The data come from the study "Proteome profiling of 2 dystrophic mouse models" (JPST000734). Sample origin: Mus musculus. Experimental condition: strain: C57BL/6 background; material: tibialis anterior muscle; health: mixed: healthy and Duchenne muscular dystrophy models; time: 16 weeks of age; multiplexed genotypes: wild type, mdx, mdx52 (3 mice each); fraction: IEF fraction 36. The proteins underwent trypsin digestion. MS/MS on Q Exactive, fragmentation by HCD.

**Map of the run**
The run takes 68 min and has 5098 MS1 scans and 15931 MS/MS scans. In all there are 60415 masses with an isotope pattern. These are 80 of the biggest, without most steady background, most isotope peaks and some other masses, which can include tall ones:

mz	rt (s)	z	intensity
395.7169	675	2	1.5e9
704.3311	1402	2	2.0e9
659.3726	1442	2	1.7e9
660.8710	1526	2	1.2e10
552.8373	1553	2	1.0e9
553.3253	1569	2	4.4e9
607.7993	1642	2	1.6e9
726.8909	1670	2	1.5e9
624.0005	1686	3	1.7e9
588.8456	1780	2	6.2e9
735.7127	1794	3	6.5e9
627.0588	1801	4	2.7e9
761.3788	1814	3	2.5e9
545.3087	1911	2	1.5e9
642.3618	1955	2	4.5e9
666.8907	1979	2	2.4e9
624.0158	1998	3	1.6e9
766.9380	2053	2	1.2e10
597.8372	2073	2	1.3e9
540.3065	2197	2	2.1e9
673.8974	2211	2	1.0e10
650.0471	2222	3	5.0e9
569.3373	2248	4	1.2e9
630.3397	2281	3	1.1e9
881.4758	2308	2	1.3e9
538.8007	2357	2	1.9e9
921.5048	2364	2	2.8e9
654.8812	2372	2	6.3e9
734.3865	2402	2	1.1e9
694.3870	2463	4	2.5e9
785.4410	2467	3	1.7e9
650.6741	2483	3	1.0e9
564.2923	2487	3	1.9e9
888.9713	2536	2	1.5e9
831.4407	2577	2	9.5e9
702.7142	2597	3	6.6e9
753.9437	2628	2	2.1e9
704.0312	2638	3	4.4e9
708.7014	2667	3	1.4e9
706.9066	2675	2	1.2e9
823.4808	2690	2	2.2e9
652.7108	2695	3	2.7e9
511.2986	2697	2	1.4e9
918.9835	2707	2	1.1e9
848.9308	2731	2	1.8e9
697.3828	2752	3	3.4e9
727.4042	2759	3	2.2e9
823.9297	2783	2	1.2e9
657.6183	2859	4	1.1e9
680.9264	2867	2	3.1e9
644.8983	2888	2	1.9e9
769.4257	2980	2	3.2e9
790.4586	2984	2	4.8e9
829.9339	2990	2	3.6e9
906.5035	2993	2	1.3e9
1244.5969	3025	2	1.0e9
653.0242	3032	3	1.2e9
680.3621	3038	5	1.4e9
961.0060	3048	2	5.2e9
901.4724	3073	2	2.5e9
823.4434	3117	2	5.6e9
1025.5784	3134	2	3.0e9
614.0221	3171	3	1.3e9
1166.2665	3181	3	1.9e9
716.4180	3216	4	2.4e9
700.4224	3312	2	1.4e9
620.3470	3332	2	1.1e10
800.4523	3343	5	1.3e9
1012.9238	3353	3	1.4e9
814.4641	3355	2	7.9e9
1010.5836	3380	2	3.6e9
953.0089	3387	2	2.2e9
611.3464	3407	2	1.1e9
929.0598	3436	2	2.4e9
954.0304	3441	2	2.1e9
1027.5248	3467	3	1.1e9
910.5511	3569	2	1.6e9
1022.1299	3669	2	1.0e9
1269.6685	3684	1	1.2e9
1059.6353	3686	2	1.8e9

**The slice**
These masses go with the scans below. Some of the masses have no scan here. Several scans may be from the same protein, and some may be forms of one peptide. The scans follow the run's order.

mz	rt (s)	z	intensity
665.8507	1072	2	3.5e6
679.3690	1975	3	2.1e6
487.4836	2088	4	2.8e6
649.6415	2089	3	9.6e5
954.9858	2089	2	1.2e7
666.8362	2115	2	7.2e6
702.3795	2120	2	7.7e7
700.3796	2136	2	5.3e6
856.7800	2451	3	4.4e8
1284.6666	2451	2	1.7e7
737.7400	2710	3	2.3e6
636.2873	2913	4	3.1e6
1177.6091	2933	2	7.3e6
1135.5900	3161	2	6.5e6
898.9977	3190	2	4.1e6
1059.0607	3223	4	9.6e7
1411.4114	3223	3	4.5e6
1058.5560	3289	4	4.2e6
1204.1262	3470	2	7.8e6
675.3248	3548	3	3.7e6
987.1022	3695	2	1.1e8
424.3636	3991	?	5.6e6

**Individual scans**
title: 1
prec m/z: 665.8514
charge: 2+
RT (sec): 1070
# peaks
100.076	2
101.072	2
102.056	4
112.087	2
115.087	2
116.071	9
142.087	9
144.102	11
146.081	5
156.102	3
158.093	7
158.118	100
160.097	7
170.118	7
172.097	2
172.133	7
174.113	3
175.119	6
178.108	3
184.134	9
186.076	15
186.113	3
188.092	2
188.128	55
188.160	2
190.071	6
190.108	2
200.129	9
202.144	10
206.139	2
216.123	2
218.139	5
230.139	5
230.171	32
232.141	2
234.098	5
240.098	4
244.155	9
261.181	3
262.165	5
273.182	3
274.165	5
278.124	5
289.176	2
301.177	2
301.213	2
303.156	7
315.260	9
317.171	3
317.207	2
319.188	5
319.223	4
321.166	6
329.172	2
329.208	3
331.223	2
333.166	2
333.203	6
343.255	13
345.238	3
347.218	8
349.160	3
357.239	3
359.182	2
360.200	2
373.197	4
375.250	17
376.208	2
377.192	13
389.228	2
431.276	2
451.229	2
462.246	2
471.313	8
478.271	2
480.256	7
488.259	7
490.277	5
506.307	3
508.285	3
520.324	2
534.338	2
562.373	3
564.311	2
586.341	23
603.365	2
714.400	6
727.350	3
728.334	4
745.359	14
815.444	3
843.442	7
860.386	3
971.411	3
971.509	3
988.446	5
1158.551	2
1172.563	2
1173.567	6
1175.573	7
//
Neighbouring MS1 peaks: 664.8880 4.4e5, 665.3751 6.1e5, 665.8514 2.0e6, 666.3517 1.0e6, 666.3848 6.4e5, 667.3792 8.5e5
Ranked matches:
  [TMT6plex]-IQN[Deamidated]QEQQGR: near certain
Interpreted peaks: 230.171 [intact tag] | 586.341 [b3] | 745.359 [y6] | 343.255 [b1] | 315.260 [a1] | 471.313 [b2] | 488.259 [y4] | 158.093 [y1-NH3] | 843.442 [b5] | 175.119 [y1] | 714.400 [b4] | 988.446 [y8] | 102.056 [imm E] | 728.334 [y6-NH3] | 971.509 [b6] | 815.444 [a5] | 727.350 [y6-H2O] | 860.386 [y7] | 971.411 [y8-NH3] | 112.087 [imm R-NH3] | 232.141 [y2] | 101.072 [imm Q] | 360.200 [y3]

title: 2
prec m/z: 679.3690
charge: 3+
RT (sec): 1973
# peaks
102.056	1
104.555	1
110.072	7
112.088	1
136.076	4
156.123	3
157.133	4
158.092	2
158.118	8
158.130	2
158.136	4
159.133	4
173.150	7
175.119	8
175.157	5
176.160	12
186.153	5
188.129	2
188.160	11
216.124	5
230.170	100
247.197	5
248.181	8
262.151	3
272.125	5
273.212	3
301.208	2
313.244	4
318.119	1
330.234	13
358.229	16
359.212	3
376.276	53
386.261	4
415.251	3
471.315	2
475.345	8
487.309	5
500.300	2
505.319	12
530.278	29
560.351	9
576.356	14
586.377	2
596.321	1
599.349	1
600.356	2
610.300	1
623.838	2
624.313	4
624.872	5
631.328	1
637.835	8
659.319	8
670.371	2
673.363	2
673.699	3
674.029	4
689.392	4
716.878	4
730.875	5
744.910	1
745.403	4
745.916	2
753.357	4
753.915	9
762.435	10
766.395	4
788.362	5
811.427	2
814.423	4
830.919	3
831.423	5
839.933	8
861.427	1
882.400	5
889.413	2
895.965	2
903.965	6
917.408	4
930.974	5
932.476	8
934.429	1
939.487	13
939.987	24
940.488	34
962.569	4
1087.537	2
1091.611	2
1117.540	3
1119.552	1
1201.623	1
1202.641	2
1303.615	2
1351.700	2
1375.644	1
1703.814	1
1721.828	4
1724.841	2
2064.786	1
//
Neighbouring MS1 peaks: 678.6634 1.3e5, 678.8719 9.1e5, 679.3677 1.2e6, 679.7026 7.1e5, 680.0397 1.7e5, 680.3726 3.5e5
Ranked matches:
  [TMT6plex]-QGDEEEK[TMT6plex]WAEK[TMT6plex]: near certain
Interpreted peaks: 230.170 [intact tag] | 376.276 [y1] | 530.278 [b3] | 358.229 [b1] | 576.356 [y3] | 330.234 [a1] | 505.319 [y2] | 762.435 [y4] | 753.915 [y8 2+] | 560.351 [y5 2+] | 839.933 [y10 2+] | 637.835 [b7 2+] | 659.319 [b4] | 788.362 [b5] | 730.875 [b8 2+] | 831.423 [y10-NH3 2+] | 487.309 [y2-H2O] | 624.872 [y6 2+] | 689.392 [y7 2+] | 674.029 [precursor-NH3 3+ 13C] | 766.395 [b9 2+] | 745.403 [y4-NH3] | 917.408 [b6] | 415.251 [b2] | 830.919 [b10 2+] | 673.699 [precursor-NH3 3+] | 811.427 [y9 2+] | 889.413 [a6] | 673.363 [precursor-H2O 3+] | 102.056 [imm E] | 744.910 [y8-H2O 2+] | 631.328 [a4]

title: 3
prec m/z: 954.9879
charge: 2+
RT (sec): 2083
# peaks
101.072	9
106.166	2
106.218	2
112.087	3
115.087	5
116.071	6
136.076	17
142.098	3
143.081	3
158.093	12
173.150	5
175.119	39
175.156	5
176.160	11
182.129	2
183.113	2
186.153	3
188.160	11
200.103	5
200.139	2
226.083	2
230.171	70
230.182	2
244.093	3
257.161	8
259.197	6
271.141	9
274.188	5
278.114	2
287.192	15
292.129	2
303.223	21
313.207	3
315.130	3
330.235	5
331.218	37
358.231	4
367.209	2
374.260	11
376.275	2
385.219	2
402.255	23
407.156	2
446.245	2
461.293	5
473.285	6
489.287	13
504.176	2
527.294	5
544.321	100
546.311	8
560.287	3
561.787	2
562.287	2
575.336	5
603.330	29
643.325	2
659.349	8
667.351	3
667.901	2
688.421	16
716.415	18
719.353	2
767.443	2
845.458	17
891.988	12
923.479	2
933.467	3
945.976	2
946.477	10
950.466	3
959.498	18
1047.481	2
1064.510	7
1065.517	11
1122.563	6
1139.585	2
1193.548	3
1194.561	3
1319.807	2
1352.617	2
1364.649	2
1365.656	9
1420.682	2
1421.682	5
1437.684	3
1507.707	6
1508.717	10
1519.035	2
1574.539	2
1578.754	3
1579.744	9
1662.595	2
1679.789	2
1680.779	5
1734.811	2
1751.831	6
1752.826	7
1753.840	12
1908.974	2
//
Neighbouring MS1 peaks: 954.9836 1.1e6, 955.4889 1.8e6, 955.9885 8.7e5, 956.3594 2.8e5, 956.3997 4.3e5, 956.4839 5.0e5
Ranked matches:
  [TMT6plex]-TASGGIENYQDAAQVR: near certain
Interpreted peaks: 544.321 [y5] | 230.171 [intact tag] | 175.119 [y1] | 331.218 [b1] | 603.330 [b5] | 402.255 [b2] | 303.223 [a1] | 716.415 [b6] | 959.498 [b8] | 845.458 [b7] | 136.076 [imm Y] | 688.421 [a6] | 489.287 [b3] | 158.093 [y1-NH3] | 374.260 [a2] | 946.477 [precursor-NH3 2+] | 101.072 [imm Q] | 1365.656 [b11] | 271.141 [AAQ internal] | 546.311 [b4] | 257.161 [y2-NH3] | 659.349 [y6] | 1064.510 [y9] | 473.285 [y4] | 1122.563 [b9] | 200.103 [AQ internal] | 461.293 [a3] | 115.087 [AA-CO internal] | 274.188 [y2] | 527.294 [y5-NH3] | 575.336 [a5] | 244.093 [EN internal] | 1578.754 [y15] | 950.466 [y8] | 315.130 [QDA internal] | 143.081 [AA internal] | 1194.561 [y10 13C] | 1193.548 [y10] | 112.087 [imm R-NH3] | 407.156 [ENY internal] | 1420.682 [y13] | 945.976 [precursor-H2O 2+] | 292.129 [YQ internal] | 226.083 [EN-H2O internal] | 278.114 [NY internal] | 1047.481 [y9-NH3] | 1908.974 [precursor] | 385.219 [y3-NH3]

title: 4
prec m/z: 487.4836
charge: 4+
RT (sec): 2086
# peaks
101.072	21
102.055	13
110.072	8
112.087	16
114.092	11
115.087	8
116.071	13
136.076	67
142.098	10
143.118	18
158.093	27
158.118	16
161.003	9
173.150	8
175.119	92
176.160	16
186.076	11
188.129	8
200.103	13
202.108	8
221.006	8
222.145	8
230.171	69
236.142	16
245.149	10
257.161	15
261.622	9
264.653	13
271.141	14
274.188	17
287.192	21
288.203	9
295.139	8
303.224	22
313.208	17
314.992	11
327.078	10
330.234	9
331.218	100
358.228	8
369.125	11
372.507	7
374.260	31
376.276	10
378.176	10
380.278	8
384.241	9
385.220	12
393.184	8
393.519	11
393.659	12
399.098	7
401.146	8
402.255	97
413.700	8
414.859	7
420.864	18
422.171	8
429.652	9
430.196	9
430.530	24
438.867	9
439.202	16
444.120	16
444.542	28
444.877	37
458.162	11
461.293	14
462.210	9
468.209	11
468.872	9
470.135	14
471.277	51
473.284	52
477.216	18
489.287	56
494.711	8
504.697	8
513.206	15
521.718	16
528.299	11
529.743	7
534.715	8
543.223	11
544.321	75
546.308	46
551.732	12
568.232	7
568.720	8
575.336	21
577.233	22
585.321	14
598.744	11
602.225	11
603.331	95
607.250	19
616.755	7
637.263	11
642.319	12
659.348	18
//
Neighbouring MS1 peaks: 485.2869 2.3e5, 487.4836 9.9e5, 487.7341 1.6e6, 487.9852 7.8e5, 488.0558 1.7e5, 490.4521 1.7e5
Against scan 3, this peptide measures about 37.94 Da heavier. Shared peaks include that scan's b2, b3, b4, b5, y1, y2, y4 and y5.
Ranked matches:
  [TMT6plex]-TASGGIENYQDAAQVR and a calcium ion in place of two protons (+37.947 Da), position not fixed by the fragments: very likely
Interpreted peaks: 331.218 [b1] | 402.255 [b2] | 603.331 [b5] | 175.119 [y1] | 544.321 [y5] | 230.171 [intact tag] | 136.076 [imm Y] | 489.287 [b3] | 473.284 [y4] | 471.277 [b3-H2O] | 546.308 [b4] | 374.260 [a2] | 158.093 [y1-NH3] | 303.224 [a1] | 575.336 [a5] | 101.072 [imm Q] | 607.250 [y10-H2O 2+] | 274.188 [y2] | 112.087 [imm R-NH3] | 257.161 [y2-NH3] | 271.141 [AAQ internal] | 461.293 [a3] | 585.321 [b5-H2O] | 102.055 [imm E] | 200.103 [AQ internal] | 551.732 [y9 2+] | 385.220 [y3-NH3] | 543.223 [y9-NH3 2+] | 528.299 [b4-H2O] | 384.241 [b2-H2O] | 494.711 [y8 2+]

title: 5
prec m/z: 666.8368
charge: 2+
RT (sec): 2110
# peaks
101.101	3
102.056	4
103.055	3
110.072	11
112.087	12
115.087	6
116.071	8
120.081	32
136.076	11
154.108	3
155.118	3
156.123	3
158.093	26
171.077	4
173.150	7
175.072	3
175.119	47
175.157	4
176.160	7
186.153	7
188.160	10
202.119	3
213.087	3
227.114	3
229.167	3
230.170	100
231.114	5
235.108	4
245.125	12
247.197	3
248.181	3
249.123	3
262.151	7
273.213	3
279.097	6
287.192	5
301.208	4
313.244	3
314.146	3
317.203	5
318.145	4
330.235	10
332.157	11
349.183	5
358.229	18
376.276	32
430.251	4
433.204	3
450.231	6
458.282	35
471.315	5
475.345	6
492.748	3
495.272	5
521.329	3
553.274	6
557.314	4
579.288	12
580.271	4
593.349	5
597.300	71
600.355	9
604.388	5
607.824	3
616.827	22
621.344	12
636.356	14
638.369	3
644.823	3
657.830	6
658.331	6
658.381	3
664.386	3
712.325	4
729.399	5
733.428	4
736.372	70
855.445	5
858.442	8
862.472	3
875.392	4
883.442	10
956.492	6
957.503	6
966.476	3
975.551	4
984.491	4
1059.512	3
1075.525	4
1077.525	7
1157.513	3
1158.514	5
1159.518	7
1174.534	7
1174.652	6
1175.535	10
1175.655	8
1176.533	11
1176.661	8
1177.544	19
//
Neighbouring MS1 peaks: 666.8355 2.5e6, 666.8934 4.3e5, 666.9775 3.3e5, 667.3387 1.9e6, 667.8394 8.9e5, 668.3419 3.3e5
Ranked matches:
  [TMT6plex]-K[Succinyl]YDFTSSR: very likely
Interpreted peaks: 230.170 [intact tag] | 597.300 [y5] | 736.372 [b3] | 175.119 [y1] | 458.282 [b1] | 120.081 [imm F] | 158.093 [y1-NH3] | 245.125 [y2-NH3] | 621.344 [b2] | 112.087 [imm R-NH3] | 579.288 [y5-H2O] | 136.076 [imm Y] | 332.157 [y3-NH3] | 883.442 [b4] | 262.151 [y2] | 658.331 [precursor-H2O 2+ 13C] | 279.097 [YD internal] | 657.830 [precursor-H2O 2+] | 957.503 [a5 13C] | 956.492 [a5] | 450.231 [y4] | 349.183 [y3] | 855.445 [a4] | 231.114 [FT-H2O internal] | 593.349 [a2] | 875.392 [y7] | 984.491 [b5] | 580.271 [y5-NH3] | 712.325 [y6] | 249.123 [FT internal] | 175.072 [SS internal] | 966.476 [b5-H2O] | 492.748 [b5 2+] | 433.204 [y4-NH3]

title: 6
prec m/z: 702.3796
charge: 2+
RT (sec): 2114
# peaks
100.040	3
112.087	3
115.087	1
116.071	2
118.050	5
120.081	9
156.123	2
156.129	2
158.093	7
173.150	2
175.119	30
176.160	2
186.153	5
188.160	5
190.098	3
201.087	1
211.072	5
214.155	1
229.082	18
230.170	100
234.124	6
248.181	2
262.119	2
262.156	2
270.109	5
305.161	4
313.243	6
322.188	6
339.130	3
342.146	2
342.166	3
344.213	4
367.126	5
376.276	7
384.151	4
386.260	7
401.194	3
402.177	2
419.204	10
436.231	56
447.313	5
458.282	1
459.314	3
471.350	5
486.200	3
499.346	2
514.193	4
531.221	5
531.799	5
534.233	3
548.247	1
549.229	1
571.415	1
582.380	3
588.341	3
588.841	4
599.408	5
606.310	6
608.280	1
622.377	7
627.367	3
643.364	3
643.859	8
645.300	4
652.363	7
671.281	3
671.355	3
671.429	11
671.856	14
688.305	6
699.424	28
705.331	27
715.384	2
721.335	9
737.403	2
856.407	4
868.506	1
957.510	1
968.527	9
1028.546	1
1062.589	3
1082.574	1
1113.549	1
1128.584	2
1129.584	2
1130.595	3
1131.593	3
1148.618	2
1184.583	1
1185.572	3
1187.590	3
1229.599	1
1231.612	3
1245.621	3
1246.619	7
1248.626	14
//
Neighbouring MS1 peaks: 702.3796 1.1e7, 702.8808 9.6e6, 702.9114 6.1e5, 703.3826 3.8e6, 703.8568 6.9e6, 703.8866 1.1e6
Ranked matches:
  [TMT6plex]-QLK[Succinyl]PGDNFR: very likely
Interpreted peaks: 230.170 [intact tag] | 436.231 [y3] | 175.119 [y1] | 699.424 [b3] | 705.331 [y6] | 671.429 [a3] | 419.204 [y3-NH3] | 120.081 [imm F] | 968.527 [b6] | 158.093 [y1-NH3] | 688.305 [y6-NH3] | 322.188 [y2] | 531.221 [PGDNF internal] | 270.109 [PGD internal] | 384.151 [PGDN internal] | 305.161 [y2-NH3] | 112.087 [imm R-NH3] | 534.233 [y4-NH3] | 608.280 [y5] | 1082.574 [b7]

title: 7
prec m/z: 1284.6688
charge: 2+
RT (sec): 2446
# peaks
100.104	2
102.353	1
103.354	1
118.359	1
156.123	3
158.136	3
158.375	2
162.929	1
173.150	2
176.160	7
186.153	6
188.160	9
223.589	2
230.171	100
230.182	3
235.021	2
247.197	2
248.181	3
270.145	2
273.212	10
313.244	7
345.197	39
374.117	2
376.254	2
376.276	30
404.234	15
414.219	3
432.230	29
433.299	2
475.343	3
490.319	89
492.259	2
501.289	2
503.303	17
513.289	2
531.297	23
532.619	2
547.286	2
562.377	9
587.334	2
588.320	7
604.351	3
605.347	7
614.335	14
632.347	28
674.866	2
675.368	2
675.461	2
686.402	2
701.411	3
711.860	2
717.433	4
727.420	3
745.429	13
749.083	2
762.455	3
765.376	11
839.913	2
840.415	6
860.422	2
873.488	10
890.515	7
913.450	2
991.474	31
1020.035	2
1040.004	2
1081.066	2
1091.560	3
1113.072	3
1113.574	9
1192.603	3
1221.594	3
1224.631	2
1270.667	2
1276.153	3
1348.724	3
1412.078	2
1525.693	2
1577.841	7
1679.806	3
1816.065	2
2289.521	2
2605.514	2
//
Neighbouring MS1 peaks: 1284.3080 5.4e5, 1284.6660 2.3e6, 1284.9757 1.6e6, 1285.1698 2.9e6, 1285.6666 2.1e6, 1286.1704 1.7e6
Ranked matches:
  [TMT6plex]-DSVTLQW[Dioxidation]EK[TMT6plex]PEC[Carbamidomethyl]DGGK[TMT6plex]: very likely
Interpreted peaks: 230.171 [intact tag] | 490.319 [y3] | 345.197 [b1] | 991.474 [y7] | 376.276 [y1] | 432.230 [b2] | 632.347 [b4] | 531.297 [b3] | 503.303 [a3] | 404.234 [a2] | 614.335 [b4-H2O] | 745.429 [b5] | 765.376 [y5] | 873.488 [b6] | 588.320 [y4-NH3] | 1577.841 [b9] | 605.347 [y4] | 717.433 [a5] | 414.219 [b2-H2O] | 1348.724 [y8] | 1276.153 [precursor-NH3 2+] | 1091.560 [b7] | 727.420 [b5-H2O] | 604.351 [a4] | 513.289 [b3-H2O] | 839.913 [y10-NH3 2+] | 433.299 [y2] | 675.368 [y8 2+ 13C] | 1040.004 [b13 2+] | 587.334 [y4-H2O] | 674.866 [y8 2+]

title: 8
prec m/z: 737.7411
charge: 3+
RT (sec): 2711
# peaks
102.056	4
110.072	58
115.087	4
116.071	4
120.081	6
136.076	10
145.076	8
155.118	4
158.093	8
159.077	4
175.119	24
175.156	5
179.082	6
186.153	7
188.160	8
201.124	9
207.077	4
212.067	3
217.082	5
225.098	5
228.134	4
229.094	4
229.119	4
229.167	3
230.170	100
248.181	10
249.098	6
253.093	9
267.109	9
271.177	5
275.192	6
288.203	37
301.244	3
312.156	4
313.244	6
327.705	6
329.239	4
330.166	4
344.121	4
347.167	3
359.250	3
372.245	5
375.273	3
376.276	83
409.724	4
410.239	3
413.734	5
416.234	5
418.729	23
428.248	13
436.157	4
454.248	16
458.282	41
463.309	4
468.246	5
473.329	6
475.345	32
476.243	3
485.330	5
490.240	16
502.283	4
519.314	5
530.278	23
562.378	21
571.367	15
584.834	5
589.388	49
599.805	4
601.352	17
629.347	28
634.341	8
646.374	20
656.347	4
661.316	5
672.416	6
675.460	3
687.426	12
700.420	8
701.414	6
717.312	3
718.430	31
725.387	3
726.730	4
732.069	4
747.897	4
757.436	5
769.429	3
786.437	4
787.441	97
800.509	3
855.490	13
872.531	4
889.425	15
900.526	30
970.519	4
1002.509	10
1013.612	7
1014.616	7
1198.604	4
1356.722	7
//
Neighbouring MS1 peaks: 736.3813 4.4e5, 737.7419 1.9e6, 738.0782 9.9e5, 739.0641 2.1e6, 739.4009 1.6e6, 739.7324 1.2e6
Ranked matches:
  [TMT6plex]-K[Succinyl]LTDIINNDHENVK[TMT6plex]: very likely
Interpreted peaks: 230.170 [intact tag] | 787.441 [b4] | 376.276 [y1] | 110.072 [imm H] | 589.388 [y3] | 458.282 [b1] | 475.345 [y2] | 718.430 [y4] | 900.526 [b5] | 571.367 [b2] | 855.490 [y5] | 428.248 [y5 2+] | 201.124 [DI-CO internal] | 253.093 [DH internal] | 267.109 [HE internal] | 700.420 [y4-H2O] | 1013.612 [b6] | 1014.616 [b6 13C] | 1356.722 [b9] | 327.705 [b3-H2O 2+] | 249.098 [HE-H2O internal] | 672.416 [b3] | 217.082 [TD internal] | 225.098 [DH-CO internal] | 102.056 [imm E] | 229.119 [DI internal] | 732.069 [precursor-NH3 3+] | 344.121 [NND internal] | 970.519 [y6] | 312.156 [LTD-H2O internal] | 228.134 [IN internal] | 872.531 [a5] | 330.166 [LTD internal] | 1198.604 [y8] | 229.094 [NN internal] | 656.347 [y9 2+] | 599.805 [y8 2+] | 769.429 [b4-H2O] | 359.250 [y1-NH3]

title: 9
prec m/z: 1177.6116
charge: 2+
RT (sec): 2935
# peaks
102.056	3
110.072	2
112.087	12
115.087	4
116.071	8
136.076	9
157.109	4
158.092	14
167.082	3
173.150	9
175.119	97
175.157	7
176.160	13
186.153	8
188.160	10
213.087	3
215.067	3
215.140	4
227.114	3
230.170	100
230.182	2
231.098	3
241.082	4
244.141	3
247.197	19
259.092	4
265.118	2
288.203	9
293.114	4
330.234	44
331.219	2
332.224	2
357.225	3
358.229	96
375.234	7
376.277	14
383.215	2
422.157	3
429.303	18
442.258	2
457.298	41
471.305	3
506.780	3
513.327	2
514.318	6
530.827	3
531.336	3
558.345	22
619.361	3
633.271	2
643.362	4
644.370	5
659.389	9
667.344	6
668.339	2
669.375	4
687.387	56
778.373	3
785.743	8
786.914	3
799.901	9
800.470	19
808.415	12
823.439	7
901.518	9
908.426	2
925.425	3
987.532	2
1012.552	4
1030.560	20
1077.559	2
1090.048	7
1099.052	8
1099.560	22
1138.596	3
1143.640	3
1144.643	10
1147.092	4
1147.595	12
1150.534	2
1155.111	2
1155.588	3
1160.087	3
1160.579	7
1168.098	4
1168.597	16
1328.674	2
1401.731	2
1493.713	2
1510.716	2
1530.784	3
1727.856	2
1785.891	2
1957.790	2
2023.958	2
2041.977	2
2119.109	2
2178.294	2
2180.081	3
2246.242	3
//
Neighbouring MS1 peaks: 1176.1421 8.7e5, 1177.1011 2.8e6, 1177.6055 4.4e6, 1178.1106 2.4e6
Ranked matches:
  [TMT6plex]-QVTEITEIEEEYEISRR picked at isotope +1: near certain
Interpreted peaks: 230.170 [intact tag] | 175.119 [y1] | 358.229 [b1] | 687.387 [b4] | 330.234 [a1] | 457.298 [b2] | 558.345 [b3] | 1030.560 [b7] | 800.470 [b5] | 429.303 [a2] | 1168.597 [precursor-NH3 2+] | 158.092 [y1-NH3] | 112.087 [imm R-NH3] | 1144.643 [b8 13C] | 901.518 [b6] | 659.389 [a4] | 136.076 [imm Y] | 1090.048 [b16 2+] | 823.439 [y6] | 157.109 [y1-H2O] | 669.375 [b4-H2O] | 1168.098 [precursor-H2O 2+] | 259.092 [EE internal] | 1012.552 [b7-H2O] | 241.082 [EE-H2O internal] | 215.140 [IT internal] | 293.114 [EY internal] | 422.157 [EEY internal] | 357.225 [ISR internal] | 102.056 [imm E] | 213.087 [TE-H2O internal] | 1143.640 [b8] | 1530.784 [b11] | 231.098 [TE internal] | 244.141 [SR internal] | 531.336 [y4] | 1401.731 [b10] | 265.118 [EY-CO internal] | 331.219 [y2] | 513.327 [y4-H2O]

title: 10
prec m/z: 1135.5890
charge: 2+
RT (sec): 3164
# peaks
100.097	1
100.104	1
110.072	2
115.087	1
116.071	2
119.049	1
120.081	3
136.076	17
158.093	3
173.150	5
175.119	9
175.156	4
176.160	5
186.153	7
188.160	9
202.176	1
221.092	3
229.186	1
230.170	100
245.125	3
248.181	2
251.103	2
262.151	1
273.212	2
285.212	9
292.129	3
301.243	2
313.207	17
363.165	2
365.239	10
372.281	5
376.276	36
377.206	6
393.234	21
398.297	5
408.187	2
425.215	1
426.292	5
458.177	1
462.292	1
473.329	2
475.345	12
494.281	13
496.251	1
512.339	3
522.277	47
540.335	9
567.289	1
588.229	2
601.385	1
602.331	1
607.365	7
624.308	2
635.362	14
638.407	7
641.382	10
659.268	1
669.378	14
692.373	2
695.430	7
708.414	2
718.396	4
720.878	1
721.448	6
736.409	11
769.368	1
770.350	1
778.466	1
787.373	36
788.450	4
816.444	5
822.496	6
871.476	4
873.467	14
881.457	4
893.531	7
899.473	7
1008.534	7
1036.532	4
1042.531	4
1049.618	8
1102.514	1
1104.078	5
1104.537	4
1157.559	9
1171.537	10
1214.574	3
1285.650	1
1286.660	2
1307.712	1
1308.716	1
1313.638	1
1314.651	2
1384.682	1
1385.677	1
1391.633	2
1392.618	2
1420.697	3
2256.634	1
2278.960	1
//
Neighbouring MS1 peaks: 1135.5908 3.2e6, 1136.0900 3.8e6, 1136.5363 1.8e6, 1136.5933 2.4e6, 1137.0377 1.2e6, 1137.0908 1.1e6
Ranked matches:
  [TMT6plex]-YEITYE[Methyl]DGVATM[Oxidation]YVK[TMT6plex]: very likely
Interpreted peaks: 230.170 [intact tag] | 522.277 [b2] | 376.276 [y1] | 393.234 [b1] | 136.076 [imm Y] | 635.362 [b3] | 494.281 [a2] | 475.345 [y2] | 736.409 [b4] | 365.239 [a1] | 1157.559 [b7] | 1049.618 [y8-CH4SO] | 899.473 [b5] | 638.407 [y3] | 893.531 [y6-CH4SO] | 607.365 [a3] | 822.496 [y5-CH4SO] | 721.448 [y4-CH4SO] | 881.457 [b5-H2O] | 718.396 [b4-H2O] | 871.476 [a5] | 1042.531 [b6] | 1214.574 [b8] | 708.414 [a4] | 1286.660 [a9 13C] | 1314.651 [b9 13C] | 1313.638 [b9] | 1308.716 [y10-CH4SO 13C] | 1285.650 [a9] | 1385.677 [b10 13C] | 1307.712 [y10-CH4SO] | 1384.682 [b10]

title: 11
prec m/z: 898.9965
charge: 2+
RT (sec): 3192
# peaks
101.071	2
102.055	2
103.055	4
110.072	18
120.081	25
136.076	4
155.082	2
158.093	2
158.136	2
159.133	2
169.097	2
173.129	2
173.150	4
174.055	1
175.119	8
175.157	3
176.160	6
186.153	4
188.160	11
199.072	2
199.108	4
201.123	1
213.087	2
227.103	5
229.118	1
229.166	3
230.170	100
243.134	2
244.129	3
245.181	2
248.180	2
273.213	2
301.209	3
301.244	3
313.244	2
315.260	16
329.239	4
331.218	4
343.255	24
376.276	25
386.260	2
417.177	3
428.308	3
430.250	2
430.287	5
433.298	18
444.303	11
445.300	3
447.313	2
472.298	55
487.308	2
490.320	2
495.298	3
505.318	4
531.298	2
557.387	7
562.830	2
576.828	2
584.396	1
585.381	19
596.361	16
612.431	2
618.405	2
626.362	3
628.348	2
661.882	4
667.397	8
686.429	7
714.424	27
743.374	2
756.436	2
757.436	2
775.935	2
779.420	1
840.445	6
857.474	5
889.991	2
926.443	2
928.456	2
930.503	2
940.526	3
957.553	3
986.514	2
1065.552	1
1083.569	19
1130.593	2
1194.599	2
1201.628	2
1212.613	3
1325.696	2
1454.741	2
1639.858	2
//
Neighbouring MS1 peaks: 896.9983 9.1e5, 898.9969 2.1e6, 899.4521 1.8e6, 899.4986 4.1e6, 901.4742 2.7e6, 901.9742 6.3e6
Ranked matches:
  [TMT6plex]-LEIEPEW[Trp->Kynurenin]AYGK[TMT6plex]: very likely
Interpreted peaks: 230.170 [intact tag] | 472.298 [b2] | 714.424 [b4] | 376.276 [y1] | 343.255 [b1] | 585.381 [b3] | 1083.569 [y7] | 433.298 [y2] | 315.260 [a1] | 596.361 [y3] | 444.303 [a2] | 667.397 [y4] | 686.429 [a4] | 557.387 [a3] | 840.445 [y5-NH3] | 857.474 [y5] | 227.103 [EP internal] | 136.076 [imm Y] | 199.108 [EP-CO internal] | 417.177 [PEW[Trp->Kynurenin] internal] | 940.526 [b6] | 1212.613 [y8] | 1194.599 [y8-H2O] | 102.055 [imm E] | 1130.593 [b7] | 1201.628 [b8] | 1454.741 [y10] | 1325.696 [y9] | 243.134 [EI internal] | 986.514 [y6] | 889.991 [precursor-H2O 2+] | 1065.552 [y7-H2O]

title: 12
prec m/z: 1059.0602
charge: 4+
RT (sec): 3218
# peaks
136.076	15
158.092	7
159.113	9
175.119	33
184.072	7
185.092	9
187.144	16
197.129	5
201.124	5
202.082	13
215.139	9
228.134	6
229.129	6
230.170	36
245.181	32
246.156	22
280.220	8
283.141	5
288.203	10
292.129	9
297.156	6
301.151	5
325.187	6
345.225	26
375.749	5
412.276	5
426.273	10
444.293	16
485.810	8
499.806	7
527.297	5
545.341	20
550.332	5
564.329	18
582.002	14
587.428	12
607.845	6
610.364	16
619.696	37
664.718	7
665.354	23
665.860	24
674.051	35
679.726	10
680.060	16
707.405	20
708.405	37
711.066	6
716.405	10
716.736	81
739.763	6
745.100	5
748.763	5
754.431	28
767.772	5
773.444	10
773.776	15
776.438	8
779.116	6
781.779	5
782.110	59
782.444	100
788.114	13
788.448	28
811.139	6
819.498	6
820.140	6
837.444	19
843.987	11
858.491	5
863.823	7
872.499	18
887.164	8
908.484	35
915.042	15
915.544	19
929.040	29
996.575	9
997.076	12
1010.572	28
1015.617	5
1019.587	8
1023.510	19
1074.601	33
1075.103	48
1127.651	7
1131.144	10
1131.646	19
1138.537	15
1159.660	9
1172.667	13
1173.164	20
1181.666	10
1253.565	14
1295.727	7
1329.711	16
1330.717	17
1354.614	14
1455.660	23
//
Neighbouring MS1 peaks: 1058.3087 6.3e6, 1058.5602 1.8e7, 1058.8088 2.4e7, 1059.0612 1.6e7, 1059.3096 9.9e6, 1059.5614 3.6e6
Ranked matches:
  [TMT6plex]-K[TMT6plex]YTFESDK[TMT6plex]GLYQLTINSVTTDDDAEYTVVAR picked at isotope +3: likely
  [TMT6plex]-K[TMT6plex]YTFESDK[TMT6plex]GLYQLTIN[Deamidated]SVTTDDDAEYTVVAR picked at isotope +2: long shot
A deamidated peptide is hard to tell from a heavier isotope of the unmodified one.
Interpreted peaks under the best match: 716.736 [b12 3+] | 1075.103 [b12 2+ 13C] | 708.405 [y6] | 619.696 [b10 3+] | 230.170 [intact tag] | 674.051 [b11 3+] | 908.484 [y8] | 1074.601 [b12 2+] | 175.119 [y1] | 929.040 [b10 2+] | 1010.572 [b11 2+] | 754.431 [b13 3+] | 788.448 [b14 3+ 13C] | 345.225 [y3] | 665.860 [b7 2+ 13C] | 1455.660 [y13] | 665.354 [b7 2+] | 246.156 [y2] | 1173.164 [b14-NH3 2+] | 545.341 [y5] | 1131.646 [b13 2+ 13C] | 1023.510 [y9] | 837.444 [y7] | 564.329 [b5 2+] | 872.499 [b9 2+] | 1330.717 [b7 13C] | 1329.711 [b7] | 187.144 [LT-CO internal] | 444.293 [y4] | 136.076 [imm Y] | 1138.537 [y10] | 582.002 [b9 3+] | 1354.614 [y12] | 1253.565 [y11] | 202.082 [NS internal] | 788.114 [b14 3+] | 1172.667 [b14-H2O 2+] | 587.428 [b1] | 843.987 [b8 2+] | 426.273 [b3 2+] | 1181.666 [b14 2+] | 1131.144 [b13 2+] | 292.129 [YQ internal] | 215.139 [LT internal] | 158.092 [y1-NH3] | 1127.651 [b5] | 863.823 [b16 3+] | 184.072 [NS-H2O internal] | 499.806 [b4 2+] | 229.129 [y2-NH3] | 228.134 [IN internal] | 607.845 [b6 2+] | 375.749 [b2 2+] | 201.124 [VT internal] | 197.129 [LT-H2O internal] | 283.141 [NSV-H2O internal] | 301.151 [NSV internal]

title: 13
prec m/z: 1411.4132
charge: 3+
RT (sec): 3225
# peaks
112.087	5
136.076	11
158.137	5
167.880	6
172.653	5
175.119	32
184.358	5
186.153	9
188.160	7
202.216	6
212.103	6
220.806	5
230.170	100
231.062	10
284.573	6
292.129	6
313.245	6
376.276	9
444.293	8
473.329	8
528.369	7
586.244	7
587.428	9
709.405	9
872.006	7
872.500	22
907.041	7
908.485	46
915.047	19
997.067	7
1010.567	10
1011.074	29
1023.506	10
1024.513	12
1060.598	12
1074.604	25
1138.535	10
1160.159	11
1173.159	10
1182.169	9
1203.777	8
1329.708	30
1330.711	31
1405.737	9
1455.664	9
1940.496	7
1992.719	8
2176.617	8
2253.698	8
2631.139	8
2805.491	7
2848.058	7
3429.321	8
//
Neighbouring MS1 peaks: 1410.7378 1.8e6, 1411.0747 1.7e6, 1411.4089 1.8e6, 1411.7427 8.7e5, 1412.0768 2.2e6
Ranked matches:
  [TMT6plex]-K[TMT6plex]YTFESDK[TMT6plex]GLYQLTINSVTTDDDAEYTVVAR picked at isotope +2: very likely
Interpreted peaks: 230.170 [intact tag] | 908.485 [y8] | 175.119 [y1] | 1330.711 [b7 13C] | 1329.708 [b7] | 1011.074 [b11 2+ 13C] | 1074.604 [b12 2+] | 872.500 [b9 2+] | 1024.513 [y9 13C] | 136.076 [imm Y] | 1023.506 [y9] | 1173.159 [b14-NH3 2+] | 1010.567 [b11 2+] | 1138.535 [y10] | 1455.664 [y13] | 587.428 [b1] | 444.293 [y4] | 528.369 [K[TMT6plex]GL internal] | 112.087 [imm R-NH3]

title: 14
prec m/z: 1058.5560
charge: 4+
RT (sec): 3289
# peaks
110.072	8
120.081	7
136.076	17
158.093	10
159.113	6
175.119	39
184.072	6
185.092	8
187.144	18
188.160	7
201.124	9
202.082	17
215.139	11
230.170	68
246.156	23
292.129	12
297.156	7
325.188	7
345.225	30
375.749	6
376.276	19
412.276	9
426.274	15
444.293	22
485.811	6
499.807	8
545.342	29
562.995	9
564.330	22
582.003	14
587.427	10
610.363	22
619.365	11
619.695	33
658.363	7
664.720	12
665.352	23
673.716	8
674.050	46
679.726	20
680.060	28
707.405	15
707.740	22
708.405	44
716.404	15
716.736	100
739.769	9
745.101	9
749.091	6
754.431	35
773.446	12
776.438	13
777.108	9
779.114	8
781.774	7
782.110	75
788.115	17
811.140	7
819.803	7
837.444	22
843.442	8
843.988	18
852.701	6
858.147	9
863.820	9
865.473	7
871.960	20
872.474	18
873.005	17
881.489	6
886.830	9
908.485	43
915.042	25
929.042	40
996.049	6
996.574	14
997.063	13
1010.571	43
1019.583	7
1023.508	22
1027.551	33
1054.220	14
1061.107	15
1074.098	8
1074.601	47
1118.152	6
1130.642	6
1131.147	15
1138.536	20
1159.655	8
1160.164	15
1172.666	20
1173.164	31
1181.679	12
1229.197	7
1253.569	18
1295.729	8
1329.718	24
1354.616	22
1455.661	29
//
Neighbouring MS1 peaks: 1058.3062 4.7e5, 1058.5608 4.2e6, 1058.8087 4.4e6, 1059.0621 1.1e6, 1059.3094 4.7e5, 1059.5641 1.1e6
Ranked matches:
  [TMT6plex]-K[TMT6plex]YTFESDK[TMT6plex]GLYQLTIN[Deamidated]SVTTDDDAEYTVVAR: likely
  [TMT6plex]-K[TMT6plex]YTFESDK[TMT6plex]GLYQLTINSVTTDDDAEYTVVAR picked at isotope +1: long shot
A deamidated peptide is hard to tell from a heavier isotope of the unmodified one.
Interpreted peaks under the best match: 716.736 [b12 3+] | 230.170 [intact tag] | 1074.601 [b12 2+] | 674.050 [b11 3+] | 708.405 [y6] | 1010.571 [b11 2+] | 908.485 [y8] | 929.042 [b10 2+] | 175.119 [y1] | 754.431 [b13 3+] | 619.695 [b10 3+] | 1173.164 [b14-NH3 2+] | 345.225 [y3] | 545.342 [y5] | 1455.661 [y13] | 1329.718 [b7] | 665.352 [b7 2+] | 246.156 [y2] | 1023.508 [y9] | 564.330 [b5 2+] | 837.444 [y7] | 1354.616 [y12] | 444.293 [y4] | 1138.536 [y10] | 1172.666 [b14-H2O 2+] | 187.144 [LT-CO internal] | 843.988 [b8 2+] | 1253.569 [y11] | 136.076 [imm Y] | 788.115 [b14 3+] | 426.274 [b3 2+] | 1131.147 [b13 2+] | 582.003 [b9 3+] | 292.129 [YQ internal] | 215.139 [LT internal] | 158.093 [y1-NH3] | 587.427 [b1] | 201.124 [VT internal] | 562.995 [b8 3+] | 499.807 [b4 2+] | 1295.729 [b16 2+] | 120.081 [imm F] | 1229.197 [b15-H2O 2+] | 375.749 [b2 2+]

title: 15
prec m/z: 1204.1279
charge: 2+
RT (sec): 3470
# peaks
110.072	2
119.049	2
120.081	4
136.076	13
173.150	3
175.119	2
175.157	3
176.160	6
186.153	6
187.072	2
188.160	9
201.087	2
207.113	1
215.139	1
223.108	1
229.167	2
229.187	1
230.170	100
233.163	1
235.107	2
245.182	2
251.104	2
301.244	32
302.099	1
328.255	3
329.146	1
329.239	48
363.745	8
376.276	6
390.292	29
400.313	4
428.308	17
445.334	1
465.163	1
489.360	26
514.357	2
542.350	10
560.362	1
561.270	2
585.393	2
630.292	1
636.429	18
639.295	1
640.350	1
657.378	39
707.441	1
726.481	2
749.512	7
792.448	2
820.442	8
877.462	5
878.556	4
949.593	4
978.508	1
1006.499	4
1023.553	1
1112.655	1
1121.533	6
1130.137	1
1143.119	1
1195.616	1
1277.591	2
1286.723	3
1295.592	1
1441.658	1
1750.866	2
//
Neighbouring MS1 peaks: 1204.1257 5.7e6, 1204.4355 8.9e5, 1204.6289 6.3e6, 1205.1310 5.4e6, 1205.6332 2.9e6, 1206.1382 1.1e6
Ranked matches: unassigned

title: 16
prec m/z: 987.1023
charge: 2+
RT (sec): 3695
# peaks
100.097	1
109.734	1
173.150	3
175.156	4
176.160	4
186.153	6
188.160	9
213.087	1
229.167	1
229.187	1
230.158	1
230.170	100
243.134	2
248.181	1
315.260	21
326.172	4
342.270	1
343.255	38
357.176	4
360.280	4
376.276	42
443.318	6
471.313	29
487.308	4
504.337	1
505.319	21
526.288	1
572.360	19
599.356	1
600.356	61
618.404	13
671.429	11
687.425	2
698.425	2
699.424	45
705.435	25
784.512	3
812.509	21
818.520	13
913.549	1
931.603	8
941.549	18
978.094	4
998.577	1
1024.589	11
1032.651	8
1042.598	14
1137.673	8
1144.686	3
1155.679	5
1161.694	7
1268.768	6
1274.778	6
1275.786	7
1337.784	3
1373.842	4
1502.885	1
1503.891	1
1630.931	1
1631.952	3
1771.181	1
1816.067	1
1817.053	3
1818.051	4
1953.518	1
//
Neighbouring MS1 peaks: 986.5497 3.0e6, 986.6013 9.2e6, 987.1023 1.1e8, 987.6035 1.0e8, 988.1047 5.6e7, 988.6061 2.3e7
Ranked matches:
  [TMT6plex]-LQEVIETLLSLEK[TMT6plex]: near certain
Interpreted peaks: 230.170 [intact tag] | 600.356 [b3] | 699.424 [b4] | 376.276 [y1] | 343.255 [b1] | 471.313 [b2] | 705.435 [y4] | 315.260 [a1] | 505.319 [y2] | 812.509 [b5] | 572.360 [a3] | 941.549 [b6] | 1042.598 [b7] | 818.520 [y5] | 618.404 [y3] | 1024.589 [b7-H2O] | 671.429 [a4] | 1032.651 [y7] | 1137.673 [b8-H2O] | 931.603 [y6] | 1275.786 [y9 13C] | 1161.694 [y8] | 443.318 [a2] | 1268.768 [b9] | 1274.778 [y9] | 1155.679 [b8] | 357.176 [QEV internal] | 978.094 [precursor-H2O 2+] | 487.308 [y2-H2O] | 1373.842 [y10] | 784.512 [a5] | 1337.784 [b10-H2O] | 687.425 [y10 2+] | 243.134 [IE internal] | 1503.891 [y11 13C] | 1502.885 [y11]

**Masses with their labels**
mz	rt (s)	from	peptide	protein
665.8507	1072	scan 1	[TMT6plex]-IQN[Deamidated]QEQQGR	Ttn
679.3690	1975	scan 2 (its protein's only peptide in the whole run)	[TMT6plex]-QGDEEEK[TMT6plex]WAEK[TMT6plex]	Smad5 (or a close relative) (rests on one peptide)
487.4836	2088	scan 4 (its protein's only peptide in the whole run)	[TMT6plex]-TASGGIENYQDAAQVR plus a calcium ion in place of two protons (+37.947 Da), site not determined	Amy1 (rests on one peptide)
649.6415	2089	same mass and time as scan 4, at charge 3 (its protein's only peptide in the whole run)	[TMT6plex]-TASGGIENYQDAAQVR plus a calcium ion in place of two protons (+37.947 Da), site not determined	Amy1 (rests on one peptide)
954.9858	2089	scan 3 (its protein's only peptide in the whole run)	[TMT6plex]-TASGGIENYQDAAQVR	Amy1 (rests on one peptide)
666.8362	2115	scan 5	[TMT6plex]-K[Succinyl]YDFTSSR	Tecr
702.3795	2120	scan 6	[TMT6plex]-QLK[Succinyl]PGDNFR	Ttn
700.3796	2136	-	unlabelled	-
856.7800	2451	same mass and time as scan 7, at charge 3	[TMT6plex]-DSVTLQW[Dioxidation]EK[TMT6plex]PEC[Carbamidomethyl]DGGK[TMT6plex]	Ttn
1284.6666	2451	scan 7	[TMT6plex]-DSVTLQW[Dioxidation]EK[TMT6plex]PEC[Carbamidomethyl]DGGK[TMT6plex]	Ttn
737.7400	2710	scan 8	[TMT6plex]-K[Succinyl]LTDIINNDHENVK[TMT6plex]	Gpd1l
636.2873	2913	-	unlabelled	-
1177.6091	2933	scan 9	[TMT6plex]-QVTEITEIEEEYEISRR picked at isotope +1	Ttn
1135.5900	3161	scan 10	[TMT6plex]-YEITYE[Methyl]DGVATM[Oxidation]YVK[TMT6plex]	Ttn
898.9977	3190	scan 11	[TMT6plex]-LEIEPEW[Trp->Kynurenin]AYGK[TMT6plex]	Fkbp3
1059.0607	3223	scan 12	[TMT6plex]-K[TMT6plex]YTFESDK[TMT6plex]GLYQLTINSVTTDDDAEYTVVAR picked at isotope +3 (uncertain)	Ttn
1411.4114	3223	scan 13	[TMT6plex]-K[TMT6plex]YTFESDK[TMT6plex]GLYQLTINSVTTDDDAEYTVVAR picked at isotope +2	Ttn
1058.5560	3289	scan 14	[TMT6plex]-K[TMT6plex]YTFESDK[TMT6plex]GLYQLTIN[Deamidated]SVTTDDDAEYTVVAR (uncertain)	Ttn
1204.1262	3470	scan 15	unlabelled	-
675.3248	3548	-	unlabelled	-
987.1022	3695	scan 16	[TMT6plex]-LQEVIETLLSLEK[TMT6plex]	Psmd12
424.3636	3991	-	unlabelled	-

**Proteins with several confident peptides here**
- Scans 1, 6, 7, 9, 10, 12, 13 and 14: 6 peptides of Titin (Ttn, A2ASS6). These scans cover residues 32234-32249, 33186-33194, 33404-33418, 33526-33556, 34029-34045 and 35158-35166 of its 35213 residues.